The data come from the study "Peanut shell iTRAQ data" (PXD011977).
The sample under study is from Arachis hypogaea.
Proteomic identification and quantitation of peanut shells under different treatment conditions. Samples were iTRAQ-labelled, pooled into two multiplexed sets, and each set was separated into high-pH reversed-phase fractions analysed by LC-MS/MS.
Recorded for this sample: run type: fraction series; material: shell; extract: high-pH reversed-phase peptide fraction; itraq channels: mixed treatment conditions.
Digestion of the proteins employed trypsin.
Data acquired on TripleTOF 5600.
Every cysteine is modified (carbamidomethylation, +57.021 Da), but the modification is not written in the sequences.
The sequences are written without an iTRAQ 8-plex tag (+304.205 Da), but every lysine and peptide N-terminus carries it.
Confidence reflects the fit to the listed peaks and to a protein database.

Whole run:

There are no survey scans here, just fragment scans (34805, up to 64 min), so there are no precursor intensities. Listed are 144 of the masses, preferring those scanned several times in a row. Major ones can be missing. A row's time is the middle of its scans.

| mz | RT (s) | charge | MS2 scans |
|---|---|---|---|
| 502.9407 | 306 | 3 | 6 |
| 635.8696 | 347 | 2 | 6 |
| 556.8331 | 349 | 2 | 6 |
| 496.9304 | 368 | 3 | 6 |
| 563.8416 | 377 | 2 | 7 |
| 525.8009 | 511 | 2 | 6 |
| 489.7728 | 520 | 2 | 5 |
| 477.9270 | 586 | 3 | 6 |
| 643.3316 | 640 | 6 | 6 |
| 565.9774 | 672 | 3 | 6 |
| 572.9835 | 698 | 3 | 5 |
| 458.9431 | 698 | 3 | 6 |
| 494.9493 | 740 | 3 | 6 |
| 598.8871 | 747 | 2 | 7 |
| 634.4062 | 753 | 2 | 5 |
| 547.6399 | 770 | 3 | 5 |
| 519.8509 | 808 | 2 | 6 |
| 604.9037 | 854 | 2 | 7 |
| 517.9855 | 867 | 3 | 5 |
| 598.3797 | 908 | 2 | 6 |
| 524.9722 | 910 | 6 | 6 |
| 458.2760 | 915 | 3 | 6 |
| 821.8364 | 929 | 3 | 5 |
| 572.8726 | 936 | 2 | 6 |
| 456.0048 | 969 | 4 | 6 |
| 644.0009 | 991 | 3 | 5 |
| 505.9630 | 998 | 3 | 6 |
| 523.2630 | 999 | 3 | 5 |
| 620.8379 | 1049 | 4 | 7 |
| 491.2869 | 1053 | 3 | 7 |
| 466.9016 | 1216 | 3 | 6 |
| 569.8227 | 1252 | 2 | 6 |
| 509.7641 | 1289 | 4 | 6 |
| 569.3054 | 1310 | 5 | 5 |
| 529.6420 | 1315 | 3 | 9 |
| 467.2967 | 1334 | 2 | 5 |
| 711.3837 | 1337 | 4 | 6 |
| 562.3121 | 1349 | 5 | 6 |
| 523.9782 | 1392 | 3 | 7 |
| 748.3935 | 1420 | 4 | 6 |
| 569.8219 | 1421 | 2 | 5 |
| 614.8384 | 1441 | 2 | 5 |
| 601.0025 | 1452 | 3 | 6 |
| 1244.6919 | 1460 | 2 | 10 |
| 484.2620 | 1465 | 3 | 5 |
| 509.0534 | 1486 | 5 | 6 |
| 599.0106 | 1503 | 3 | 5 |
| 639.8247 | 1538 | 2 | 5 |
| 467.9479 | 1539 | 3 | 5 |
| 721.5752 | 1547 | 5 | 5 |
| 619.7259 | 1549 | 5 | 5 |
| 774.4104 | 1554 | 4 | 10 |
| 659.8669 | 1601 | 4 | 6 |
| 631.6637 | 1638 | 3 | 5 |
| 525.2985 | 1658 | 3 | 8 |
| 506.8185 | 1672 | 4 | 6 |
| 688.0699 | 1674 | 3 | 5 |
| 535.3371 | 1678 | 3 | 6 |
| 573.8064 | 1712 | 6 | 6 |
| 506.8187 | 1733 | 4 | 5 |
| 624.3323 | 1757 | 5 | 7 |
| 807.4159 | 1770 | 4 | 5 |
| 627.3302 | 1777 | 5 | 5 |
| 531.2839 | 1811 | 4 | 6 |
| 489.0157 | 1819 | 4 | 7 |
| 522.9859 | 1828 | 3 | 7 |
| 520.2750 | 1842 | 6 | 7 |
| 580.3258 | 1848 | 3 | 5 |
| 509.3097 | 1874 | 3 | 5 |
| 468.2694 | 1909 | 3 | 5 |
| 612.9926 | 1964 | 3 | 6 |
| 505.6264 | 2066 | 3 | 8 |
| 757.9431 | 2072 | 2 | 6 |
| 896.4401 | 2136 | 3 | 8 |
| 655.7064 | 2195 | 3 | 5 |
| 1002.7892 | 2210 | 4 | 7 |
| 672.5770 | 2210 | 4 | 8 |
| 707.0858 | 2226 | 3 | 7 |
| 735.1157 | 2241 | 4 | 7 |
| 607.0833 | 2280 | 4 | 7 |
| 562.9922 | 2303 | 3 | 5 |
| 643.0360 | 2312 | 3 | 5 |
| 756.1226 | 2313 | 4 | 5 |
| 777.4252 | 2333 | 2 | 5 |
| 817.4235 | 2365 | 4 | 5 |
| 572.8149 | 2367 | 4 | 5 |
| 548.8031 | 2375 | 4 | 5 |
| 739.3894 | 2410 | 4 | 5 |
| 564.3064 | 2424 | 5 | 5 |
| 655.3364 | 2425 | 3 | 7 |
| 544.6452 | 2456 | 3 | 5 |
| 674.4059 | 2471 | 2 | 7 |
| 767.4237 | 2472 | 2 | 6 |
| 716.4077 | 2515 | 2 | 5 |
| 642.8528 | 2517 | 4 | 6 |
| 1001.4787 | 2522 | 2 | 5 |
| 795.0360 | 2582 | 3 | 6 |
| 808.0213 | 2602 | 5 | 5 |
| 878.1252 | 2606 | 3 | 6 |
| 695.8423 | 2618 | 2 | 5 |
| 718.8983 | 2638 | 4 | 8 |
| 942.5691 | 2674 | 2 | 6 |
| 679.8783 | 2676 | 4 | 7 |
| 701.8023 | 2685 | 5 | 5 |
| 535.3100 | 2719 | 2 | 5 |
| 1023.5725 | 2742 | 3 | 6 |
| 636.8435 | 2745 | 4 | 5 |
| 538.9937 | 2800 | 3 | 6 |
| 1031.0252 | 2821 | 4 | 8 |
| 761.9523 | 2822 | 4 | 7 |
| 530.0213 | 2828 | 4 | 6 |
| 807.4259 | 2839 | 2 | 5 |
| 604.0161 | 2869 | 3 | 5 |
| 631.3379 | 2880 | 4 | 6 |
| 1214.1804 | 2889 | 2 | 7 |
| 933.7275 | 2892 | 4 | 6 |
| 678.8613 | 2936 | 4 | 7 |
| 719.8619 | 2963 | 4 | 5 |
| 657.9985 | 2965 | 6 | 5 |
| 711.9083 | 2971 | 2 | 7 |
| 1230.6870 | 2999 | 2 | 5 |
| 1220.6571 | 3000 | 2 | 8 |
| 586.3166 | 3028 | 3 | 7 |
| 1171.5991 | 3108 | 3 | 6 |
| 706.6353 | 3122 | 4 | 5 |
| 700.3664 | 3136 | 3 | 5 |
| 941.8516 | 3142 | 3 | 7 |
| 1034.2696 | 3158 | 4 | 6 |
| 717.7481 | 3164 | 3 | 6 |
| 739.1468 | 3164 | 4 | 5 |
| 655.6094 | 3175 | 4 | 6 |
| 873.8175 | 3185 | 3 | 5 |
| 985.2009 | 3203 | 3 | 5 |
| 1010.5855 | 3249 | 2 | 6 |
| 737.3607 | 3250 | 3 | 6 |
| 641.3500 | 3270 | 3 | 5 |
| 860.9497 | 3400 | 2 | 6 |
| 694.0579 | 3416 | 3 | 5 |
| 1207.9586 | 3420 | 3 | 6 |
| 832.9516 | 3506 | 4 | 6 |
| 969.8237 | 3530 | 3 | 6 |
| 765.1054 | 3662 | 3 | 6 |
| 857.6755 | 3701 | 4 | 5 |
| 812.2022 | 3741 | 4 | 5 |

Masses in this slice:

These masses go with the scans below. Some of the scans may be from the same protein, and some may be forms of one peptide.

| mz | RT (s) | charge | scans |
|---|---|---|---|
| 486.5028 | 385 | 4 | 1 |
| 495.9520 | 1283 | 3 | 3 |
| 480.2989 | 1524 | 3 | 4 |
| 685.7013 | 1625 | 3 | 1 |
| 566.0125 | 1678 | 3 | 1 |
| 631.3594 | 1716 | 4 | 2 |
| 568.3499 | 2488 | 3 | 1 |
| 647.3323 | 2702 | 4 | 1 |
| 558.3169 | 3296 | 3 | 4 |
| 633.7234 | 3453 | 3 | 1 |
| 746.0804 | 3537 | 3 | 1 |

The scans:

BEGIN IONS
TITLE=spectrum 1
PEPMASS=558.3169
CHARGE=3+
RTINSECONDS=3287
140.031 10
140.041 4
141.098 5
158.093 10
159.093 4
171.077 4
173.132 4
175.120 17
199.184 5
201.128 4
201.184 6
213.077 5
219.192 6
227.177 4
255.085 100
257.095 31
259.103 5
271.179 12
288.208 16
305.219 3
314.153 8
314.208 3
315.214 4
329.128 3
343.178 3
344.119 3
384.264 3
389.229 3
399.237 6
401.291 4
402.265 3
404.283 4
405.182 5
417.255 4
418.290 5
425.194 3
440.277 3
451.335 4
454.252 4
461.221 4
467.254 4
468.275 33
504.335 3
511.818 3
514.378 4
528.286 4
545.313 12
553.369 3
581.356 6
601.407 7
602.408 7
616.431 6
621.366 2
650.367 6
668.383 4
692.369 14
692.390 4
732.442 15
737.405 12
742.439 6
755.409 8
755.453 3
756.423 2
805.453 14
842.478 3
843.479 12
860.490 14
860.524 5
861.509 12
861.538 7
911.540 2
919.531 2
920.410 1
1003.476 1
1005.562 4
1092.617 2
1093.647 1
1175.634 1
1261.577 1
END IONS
Interpreted peaks: 175.120: y1 +R, 288.208: y2 +L, 545.313: y4 +QE, 692.369: y5 +F, 805.453: y6 +L, 1005.562: y8 +SI, 1092.617: y9 +S, 468.275: b1 +Y, 581.356: b2 +L, 668.383: b3 +S, 158.093: y1-17, 271.179: y2-17, 399.237: y3-18, 528.286: y4-17, 737.405: b4-18, 440.277: a1, 553.369: a2, 314.208: internal SIL
Candidate: YLSSILFQELR
Probability correct: 99%
Close rivals: none in contention
From: Cysteine synthase (Ahy_B02g057294, A0A445ABL5)

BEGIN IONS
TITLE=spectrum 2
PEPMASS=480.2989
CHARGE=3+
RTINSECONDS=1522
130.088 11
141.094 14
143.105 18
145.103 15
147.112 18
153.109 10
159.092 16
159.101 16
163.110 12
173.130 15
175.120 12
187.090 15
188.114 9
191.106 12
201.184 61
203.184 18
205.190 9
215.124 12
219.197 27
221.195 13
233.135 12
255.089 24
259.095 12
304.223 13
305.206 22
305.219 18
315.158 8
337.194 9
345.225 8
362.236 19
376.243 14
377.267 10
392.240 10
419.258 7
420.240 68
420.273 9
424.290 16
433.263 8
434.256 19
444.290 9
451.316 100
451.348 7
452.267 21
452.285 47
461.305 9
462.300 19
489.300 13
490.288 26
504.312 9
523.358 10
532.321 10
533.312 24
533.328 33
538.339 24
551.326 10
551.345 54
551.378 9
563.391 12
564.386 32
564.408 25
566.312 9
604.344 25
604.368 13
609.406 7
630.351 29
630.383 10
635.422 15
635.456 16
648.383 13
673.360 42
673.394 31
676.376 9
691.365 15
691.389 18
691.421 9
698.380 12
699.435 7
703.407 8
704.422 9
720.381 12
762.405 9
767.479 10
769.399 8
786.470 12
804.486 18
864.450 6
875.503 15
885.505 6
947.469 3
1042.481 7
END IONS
Interpreted peaks: 451.316: y1 +K, 564.408: y2 +L, 420.240: b1 +D, 533.328: b2 +I, 604.368: b3 +A, 691.389: b4 +S, 804.486: b5 +I, 875.503: b6 +A, 673.394: b4-18, 786.470: b5-18, 392.240: a1
Candidate: DIASIALK
Probability correct: 99%
Close rivals: none in contention
From: Cullin-associated NEDD8-dissociated protein 1 (Ahy_A01g000611, A0A445EL13)

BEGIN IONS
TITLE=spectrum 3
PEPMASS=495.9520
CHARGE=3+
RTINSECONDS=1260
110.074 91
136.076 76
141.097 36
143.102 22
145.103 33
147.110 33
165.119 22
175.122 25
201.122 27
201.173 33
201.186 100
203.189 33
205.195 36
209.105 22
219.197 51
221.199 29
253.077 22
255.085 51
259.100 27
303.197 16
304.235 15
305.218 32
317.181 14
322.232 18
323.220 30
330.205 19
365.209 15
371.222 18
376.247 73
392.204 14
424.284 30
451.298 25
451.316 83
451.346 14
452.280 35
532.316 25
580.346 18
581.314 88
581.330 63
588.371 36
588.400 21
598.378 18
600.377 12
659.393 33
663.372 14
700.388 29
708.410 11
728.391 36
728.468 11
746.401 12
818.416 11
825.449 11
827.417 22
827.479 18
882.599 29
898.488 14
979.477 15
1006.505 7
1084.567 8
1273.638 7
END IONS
Interpreted peaks: 451.316: y1 +K, 588.371: y2 +H, 330.205: y3^2+ +A, 452.280: b1 +F, 581.330: b2 +E, 728.391: b3 +F, 898.488: b5 +VA, 424.284: a1, 700.388: a3, 110.074: imm. H
Candidate: FEFVAHK
Probability correct: 85%
Close rivals: none in contention
From: GOLD domain-containing protein (Ahy_A07g031016, A0A444YFW0)

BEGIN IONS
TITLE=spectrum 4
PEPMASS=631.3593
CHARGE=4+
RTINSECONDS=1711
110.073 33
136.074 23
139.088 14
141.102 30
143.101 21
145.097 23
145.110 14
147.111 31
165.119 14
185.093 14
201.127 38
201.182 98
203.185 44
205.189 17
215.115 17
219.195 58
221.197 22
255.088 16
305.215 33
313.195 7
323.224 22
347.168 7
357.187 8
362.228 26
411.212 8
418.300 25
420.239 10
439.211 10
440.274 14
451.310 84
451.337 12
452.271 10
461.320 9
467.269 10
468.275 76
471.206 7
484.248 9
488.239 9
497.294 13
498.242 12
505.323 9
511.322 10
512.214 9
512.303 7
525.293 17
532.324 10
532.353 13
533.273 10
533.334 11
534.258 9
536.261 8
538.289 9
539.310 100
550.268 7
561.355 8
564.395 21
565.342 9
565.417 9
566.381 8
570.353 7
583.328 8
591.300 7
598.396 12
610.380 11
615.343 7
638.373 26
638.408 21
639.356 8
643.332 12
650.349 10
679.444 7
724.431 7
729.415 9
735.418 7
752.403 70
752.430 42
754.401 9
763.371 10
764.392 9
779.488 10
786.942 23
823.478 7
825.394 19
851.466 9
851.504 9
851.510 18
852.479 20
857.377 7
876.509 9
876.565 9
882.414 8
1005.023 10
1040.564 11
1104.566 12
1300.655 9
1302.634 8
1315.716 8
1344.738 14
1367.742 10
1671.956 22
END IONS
Interpreted peaks: 451.310: y1 +K, 786.942: y8^2+, 1671.956: y9 +V, 468.275: b1 +Y, 539.310: b2 +A, 638.373: b3 +V, 752.430: b4 +N, 851.504: b5 +V, 440.274: a1, 511.322: a2, 610.380: a3, 724.431: a4, 136.074: imm. Y
Candidate: YAVNVVDISMENKK
Probability correct: 99%
Close rivals: none in contention
From: Mitochondrial Rho GTPase (DS421_19g652850, A0A6B9V6X6)

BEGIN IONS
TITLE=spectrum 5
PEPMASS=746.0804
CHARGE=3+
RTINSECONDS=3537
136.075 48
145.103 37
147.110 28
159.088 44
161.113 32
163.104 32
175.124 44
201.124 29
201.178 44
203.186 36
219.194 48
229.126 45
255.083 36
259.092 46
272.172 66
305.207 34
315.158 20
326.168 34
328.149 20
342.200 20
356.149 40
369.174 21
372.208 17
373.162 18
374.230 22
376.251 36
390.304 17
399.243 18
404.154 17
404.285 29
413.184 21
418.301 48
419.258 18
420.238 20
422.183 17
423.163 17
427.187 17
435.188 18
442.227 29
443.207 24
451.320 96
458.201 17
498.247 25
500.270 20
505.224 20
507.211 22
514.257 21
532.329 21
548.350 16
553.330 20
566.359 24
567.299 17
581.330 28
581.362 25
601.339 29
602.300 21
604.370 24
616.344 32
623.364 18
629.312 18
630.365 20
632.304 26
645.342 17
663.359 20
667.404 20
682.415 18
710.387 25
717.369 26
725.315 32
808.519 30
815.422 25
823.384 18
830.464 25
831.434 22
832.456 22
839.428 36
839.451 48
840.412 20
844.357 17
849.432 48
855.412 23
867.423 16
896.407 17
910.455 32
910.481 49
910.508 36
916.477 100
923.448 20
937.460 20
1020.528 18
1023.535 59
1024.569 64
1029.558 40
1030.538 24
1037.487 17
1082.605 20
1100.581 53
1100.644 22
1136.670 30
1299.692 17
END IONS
Interpreted peaks: 272.172: y2 +PR, 601.339: y5 +ESL, 815.422: y7 +VD, 916.477: y8 +T, 1029.558: y9 +I, 1100.581: y10 +A, 418.301: b1 +L, 581.362: b2 +Y, 839.451: b4 +EE, 910.481: b5 +A, 1136.670: b7 +LI, 1082.605: y10-18, 390.304: a1, 682.415: a3, 136.075: imm. Y
Candidate: LYEEALIAITVDESLPR
Probability correct: 98%
Close rivals: none in contention
From: Ubiquitin thioesterase OTU (Ahy_B02g061017, A0A445AJV3)

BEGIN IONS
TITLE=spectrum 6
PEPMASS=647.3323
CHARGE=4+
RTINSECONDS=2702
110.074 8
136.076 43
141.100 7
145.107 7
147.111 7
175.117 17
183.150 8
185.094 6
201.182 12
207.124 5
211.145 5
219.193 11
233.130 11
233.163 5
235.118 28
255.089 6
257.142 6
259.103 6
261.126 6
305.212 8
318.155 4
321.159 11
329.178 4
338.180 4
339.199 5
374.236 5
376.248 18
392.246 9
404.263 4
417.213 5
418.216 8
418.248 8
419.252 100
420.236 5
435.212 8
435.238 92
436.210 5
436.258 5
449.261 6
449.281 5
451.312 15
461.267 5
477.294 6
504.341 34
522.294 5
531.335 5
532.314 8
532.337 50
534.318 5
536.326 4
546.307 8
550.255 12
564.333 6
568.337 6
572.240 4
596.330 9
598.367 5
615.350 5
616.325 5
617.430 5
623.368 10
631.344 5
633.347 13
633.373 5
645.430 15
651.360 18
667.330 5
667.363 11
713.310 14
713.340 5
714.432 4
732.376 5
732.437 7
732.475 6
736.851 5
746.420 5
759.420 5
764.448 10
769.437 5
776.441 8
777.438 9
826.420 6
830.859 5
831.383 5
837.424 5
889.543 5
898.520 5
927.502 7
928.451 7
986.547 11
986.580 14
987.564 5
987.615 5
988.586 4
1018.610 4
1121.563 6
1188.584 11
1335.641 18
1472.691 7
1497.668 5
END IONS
Interpreted peaks: 175.117: y1 +R, 338.180: y2 +Y, 435.238: y3 +P, 550.255: y4 +D, 826.420: y6 +LY, 1188.584: y9 +FNT, 1335.641: y10 +F, 1472.691: y11 +H, 736.851: y11^2+, 419.252: b1 +N, 532.337: b2 +L, 645.430: b3 +L, 321.159: y2-17, 418.216: y3-17, 714.432: b4-18, 898.520: b6-18, 504.341: a2, 617.430: a3, 207.124: internal PH-28, 235.118: internal PH, 110.074: imm. H, 136.076: imm. Y, 305.212: whole tag
Candidate: NLLSPSTPHFFNTLYDPYR
Probability correct: 99%
Close rivals: none in contention
From: UDP-arabinopyranose mutase (Ahy_A05g024137, A0A445D5H5)

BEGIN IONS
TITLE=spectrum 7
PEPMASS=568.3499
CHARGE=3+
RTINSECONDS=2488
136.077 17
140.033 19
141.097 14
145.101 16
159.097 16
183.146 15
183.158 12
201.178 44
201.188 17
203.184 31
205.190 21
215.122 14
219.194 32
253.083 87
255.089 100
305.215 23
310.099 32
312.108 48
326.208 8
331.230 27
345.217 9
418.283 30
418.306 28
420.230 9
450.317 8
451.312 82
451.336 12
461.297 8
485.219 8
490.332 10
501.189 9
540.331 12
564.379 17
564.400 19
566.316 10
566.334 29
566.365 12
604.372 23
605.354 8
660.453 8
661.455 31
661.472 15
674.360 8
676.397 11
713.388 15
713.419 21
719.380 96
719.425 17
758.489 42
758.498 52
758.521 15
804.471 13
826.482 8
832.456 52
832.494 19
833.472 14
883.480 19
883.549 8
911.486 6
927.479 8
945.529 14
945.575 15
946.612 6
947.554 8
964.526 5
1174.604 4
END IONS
Interpreted peaks: 451.312: y1 +K, 564.400: y2 +L, 661.455: y3 +P, 331.230: y3^2+, 758.498: y4 +P, 604.372: b3 +LAD, 719.380: b4 +D, 832.456: b5 +L, 945.575: b6 +I, 804.471: a5
Candidate: LADDLIPPLK
Probability correct: 99%
Close rivals: none in contention
From: Mitochondrial Rho GTPase (DS421_19g652850, A0A6B9V6X6)

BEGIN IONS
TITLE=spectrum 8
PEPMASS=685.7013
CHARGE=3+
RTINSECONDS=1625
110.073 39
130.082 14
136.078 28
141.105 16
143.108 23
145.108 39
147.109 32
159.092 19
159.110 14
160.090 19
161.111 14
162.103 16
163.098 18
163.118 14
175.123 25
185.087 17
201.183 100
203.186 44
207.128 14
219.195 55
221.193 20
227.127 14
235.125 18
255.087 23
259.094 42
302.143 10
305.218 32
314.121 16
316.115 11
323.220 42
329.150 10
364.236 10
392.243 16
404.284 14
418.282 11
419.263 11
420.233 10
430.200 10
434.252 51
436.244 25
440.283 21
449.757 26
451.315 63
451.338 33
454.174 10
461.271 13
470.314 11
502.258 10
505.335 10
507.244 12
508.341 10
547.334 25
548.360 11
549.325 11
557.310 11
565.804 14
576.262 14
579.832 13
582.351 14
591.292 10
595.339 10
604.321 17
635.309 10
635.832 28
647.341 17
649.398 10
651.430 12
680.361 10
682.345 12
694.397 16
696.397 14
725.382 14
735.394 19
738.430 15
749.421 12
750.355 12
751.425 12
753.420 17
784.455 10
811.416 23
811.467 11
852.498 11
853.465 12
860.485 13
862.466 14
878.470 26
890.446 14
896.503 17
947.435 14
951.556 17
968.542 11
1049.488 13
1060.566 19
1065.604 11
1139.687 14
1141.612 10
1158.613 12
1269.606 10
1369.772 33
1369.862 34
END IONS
Interpreted peaks: 451.315: y1 +K, 582.351: y2 +M, 696.397: y3 +N, 811.416: y4 +D, 1158.613: y7 +PHI, 434.252: b1 +E, 547.334: b2 +L, 694.397: b3 +F, 896.503: b5 +TT, 565.804: b7^2+ +PH, 878.470: b5-18, 110.073: imm. H
Candidate: ELFTTPHIDNMK with an M+1 precursor
Probability correct: 99%
Close rivals: none in contention
From: Protein SIEVE ELEMENT OCCLUSION B (Ahy_B06g084955, A0A444YT49)

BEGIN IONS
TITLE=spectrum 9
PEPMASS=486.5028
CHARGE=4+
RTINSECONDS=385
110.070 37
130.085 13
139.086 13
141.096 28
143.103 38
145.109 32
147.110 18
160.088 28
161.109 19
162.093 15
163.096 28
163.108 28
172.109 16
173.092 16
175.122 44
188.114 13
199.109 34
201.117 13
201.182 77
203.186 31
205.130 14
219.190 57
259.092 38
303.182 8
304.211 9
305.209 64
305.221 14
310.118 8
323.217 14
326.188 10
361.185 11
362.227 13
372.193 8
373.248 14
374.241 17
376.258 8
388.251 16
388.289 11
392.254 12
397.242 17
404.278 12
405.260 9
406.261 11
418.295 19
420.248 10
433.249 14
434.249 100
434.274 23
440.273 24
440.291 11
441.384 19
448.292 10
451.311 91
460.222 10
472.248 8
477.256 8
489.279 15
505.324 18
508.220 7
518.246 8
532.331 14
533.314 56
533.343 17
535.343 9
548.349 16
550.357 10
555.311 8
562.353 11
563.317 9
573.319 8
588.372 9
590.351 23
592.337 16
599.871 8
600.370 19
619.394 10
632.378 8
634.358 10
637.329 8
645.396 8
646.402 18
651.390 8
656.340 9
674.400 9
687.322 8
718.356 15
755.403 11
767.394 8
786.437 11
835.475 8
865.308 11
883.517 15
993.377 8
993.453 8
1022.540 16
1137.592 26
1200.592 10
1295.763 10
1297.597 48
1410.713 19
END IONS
Interpreted peaks: 451.311: y1 +K, 304.211: y2^2+ +R, 397.242: y4^2+ +GE, 1022.540: y6 +NN(+0.98), 1137.592: y7 +D, 1297.597: y8 +C, 1410.713: y9 +I, 434.249: b1 +E, 533.314: b2 +V, 646.402: b3 +I, 406.261: a1, 505.324: a2, 305.209: whole tag
Candidate: EVICDNN(+0.98)GERK
Probability correct: 70%
Close rivals: EVICDN(+0.98)NGERK, probability 10%; EVLCDN(+0.98)NGERK, probability 10%
From: Ubiquitin thioesterase OTU (Ahy_B02g061017, A0A445AJV3)

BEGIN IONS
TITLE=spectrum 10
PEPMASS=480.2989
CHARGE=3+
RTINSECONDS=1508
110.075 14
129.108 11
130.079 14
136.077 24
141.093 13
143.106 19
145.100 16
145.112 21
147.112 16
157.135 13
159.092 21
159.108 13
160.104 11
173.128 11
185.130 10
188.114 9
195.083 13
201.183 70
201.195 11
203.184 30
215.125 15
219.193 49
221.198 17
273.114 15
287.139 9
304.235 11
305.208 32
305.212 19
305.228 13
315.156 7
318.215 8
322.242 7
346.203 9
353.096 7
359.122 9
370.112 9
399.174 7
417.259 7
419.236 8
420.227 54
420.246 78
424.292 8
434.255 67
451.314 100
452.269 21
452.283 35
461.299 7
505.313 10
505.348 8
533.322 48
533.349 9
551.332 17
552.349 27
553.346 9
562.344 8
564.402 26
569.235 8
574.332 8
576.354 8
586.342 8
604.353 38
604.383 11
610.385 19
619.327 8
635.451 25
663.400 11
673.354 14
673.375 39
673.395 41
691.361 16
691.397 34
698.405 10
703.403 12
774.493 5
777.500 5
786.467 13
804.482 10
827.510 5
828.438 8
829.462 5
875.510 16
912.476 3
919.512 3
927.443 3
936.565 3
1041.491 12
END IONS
The same precursor as scan 2 and at about the same time. Recurring here: that scan's b1, b2, b4, b5, b6, y1 and y2.
Interpreted peaks: 451.314: y1 +K, 564.402: y2 +L, 635.451: y3 +A, 420.246: b1 +D, 533.322: b2 +I, 604.353: b3 +A, 691.397: b4 +S, 804.482: b5 +I, 875.510: b6 +A, 586.342: b3-18, 673.375: b4-18, 786.467: b5-18, 663.400: a4, 305.212: whole tag
Candidate: DIASIALK
Probability correct: 99%
Close rivals: none in contention
From: Cullin-associated NEDD8-dissociated protein 1 (Ahy_A01g000611, A0A445EL13)

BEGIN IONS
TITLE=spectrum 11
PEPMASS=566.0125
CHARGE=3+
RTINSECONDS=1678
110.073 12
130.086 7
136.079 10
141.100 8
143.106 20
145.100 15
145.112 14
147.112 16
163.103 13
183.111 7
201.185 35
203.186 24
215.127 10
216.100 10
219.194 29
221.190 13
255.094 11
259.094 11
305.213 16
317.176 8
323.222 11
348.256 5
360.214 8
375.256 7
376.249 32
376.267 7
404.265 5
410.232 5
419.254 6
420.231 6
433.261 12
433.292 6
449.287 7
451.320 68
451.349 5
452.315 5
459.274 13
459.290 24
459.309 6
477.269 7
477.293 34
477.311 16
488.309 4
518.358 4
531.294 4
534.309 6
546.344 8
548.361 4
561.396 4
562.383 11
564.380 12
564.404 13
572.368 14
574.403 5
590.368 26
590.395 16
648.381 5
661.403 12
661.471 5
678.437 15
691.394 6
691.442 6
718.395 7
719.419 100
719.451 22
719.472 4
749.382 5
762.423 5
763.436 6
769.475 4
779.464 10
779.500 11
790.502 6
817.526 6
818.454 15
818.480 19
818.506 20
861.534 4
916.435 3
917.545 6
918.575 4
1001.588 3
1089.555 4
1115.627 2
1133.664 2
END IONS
Interpreted peaks: 451.320: y1 +K, 564.404: y2 +L, 678.437: y3 +N, 779.500: y4 +T, 376.249: b1 +A, 477.293: b2 +T, 590.368: b3 +I, 719.419: b4 +E, 818.480: b5 +V, 917.545: b6 +V, 661.403: y3-17, 861.534: y5-17, 459.290: b2-18, 572.368: b3-18, 1115.627: b8-17, 348.256: a1, 562.383: a3, 305.213: whole tag
Candidate: ATIEVVTNLK
Probability correct: 99%
Close rivals: none in contention
From: Cullin-associated NEDD8-dissociated protein 1 (Ahy_A01g000611, A0A445EL13)

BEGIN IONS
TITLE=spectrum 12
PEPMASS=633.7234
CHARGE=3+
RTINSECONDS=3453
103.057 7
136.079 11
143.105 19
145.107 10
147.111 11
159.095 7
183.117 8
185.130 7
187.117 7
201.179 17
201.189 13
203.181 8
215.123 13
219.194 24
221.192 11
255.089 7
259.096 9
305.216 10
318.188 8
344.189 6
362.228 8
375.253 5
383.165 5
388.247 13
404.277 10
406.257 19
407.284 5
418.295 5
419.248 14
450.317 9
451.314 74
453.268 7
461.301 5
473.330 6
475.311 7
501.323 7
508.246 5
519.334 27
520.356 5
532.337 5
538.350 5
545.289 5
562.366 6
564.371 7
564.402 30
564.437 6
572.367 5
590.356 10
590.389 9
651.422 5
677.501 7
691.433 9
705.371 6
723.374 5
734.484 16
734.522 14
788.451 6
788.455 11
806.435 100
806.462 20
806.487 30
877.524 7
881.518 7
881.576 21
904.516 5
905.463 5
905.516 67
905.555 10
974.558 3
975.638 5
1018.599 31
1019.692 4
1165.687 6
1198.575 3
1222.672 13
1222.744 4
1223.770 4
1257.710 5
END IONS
Interpreted peaks: 451.314: y1 +K, 564.402: y2 +L, 734.522: y4 +GL, 881.576: y5 +F, 406.257: b1 +T, 519.334: b2 +L, 590.389: b3 +A, 691.433: b4 +T, 806.462: b5 +D, 905.516: b6 +V, 1018.599: b7 +L, 1165.687: b8 +F, 572.367: b3-18, 788.451: b5-18, 877.524: a6
Candidate: TLATDVLFGLLK
Probability correct: 95%
Close rivals: none in contention
From: RNA helicase (Ahy_B07g086463, A0A444YA51)

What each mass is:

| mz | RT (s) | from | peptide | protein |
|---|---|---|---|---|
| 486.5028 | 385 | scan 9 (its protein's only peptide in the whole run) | EVICDNN(+0.98)GERK (site uncertain) | Ubiquitin thioesterase OTU (A0A445AJV3) (rests on one peptide) |
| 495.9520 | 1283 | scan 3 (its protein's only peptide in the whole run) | FEFVAHK | GOLD domain-containing protein (A0A444YFW0) (rests on one peptide) |
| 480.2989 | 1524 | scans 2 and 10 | DIASIALK | Cullin-associated NEDD8-dissociated protein 1 (A0A445EL13) |
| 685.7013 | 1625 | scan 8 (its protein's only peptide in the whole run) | ELFTTPHIDNMK with an M+1 precursor | Protein SIEVE ELEMENT OCCLUSION B (A0A444YT49) (rests on one peptide) |
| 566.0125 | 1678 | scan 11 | ATIEVVTNLK | Cullin-associated NEDD8-dissociated protein 1 (A0A445EL13) |
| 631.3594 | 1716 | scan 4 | YAVNVVDISMENKK | Mitochondrial Rho GTPase (A0A6B9V6X6) |
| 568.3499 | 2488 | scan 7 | LADDLIPPLK | Mitochondrial Rho GTPase (A0A6B9V6X6) |
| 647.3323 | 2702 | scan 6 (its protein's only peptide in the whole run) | NLLSPSTPHFFNTLYDPYR | UDP-arabinopyranose mutase (A0A445D5H5) (rests on one peptide) |
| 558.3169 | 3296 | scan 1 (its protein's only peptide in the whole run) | YLSSILFQELR | Cysteine synthase (A0A445ABL5) (rests on one peptide) |
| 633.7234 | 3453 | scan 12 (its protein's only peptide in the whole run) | TLATDVLFGLLK | RNA helicase (A0A444YA51) (rests on one peptide) |
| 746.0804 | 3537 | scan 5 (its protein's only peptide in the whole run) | LYEEALIAITVDESLPR | Ubiquitin thioesterase OTU (A0A445AJV3) (rests on one peptide) |

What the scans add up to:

- Scans 2, 10 and 11: 2 peptides of Cullin-associated NEDD8-dissociated protein 1 (Ahy_A01g000611, A0A445EL13). These scans cover residues 102-109 and 208-217 of its 1217 residues.
- Scans 4 and 7: 2 peptides of Mitochondrial Rho GTPase (DS421_19g652850, A0A6B9V6X6). These scans cover residues 295-304 and 463-476 of its 671 residues.
- Scans 5 and 9: 2 peptides of Ubiquitin thioesterase OTU (Ahy_B02g061017, A0A445AJV3). These scans cover residues 136-163 of its 246 residues.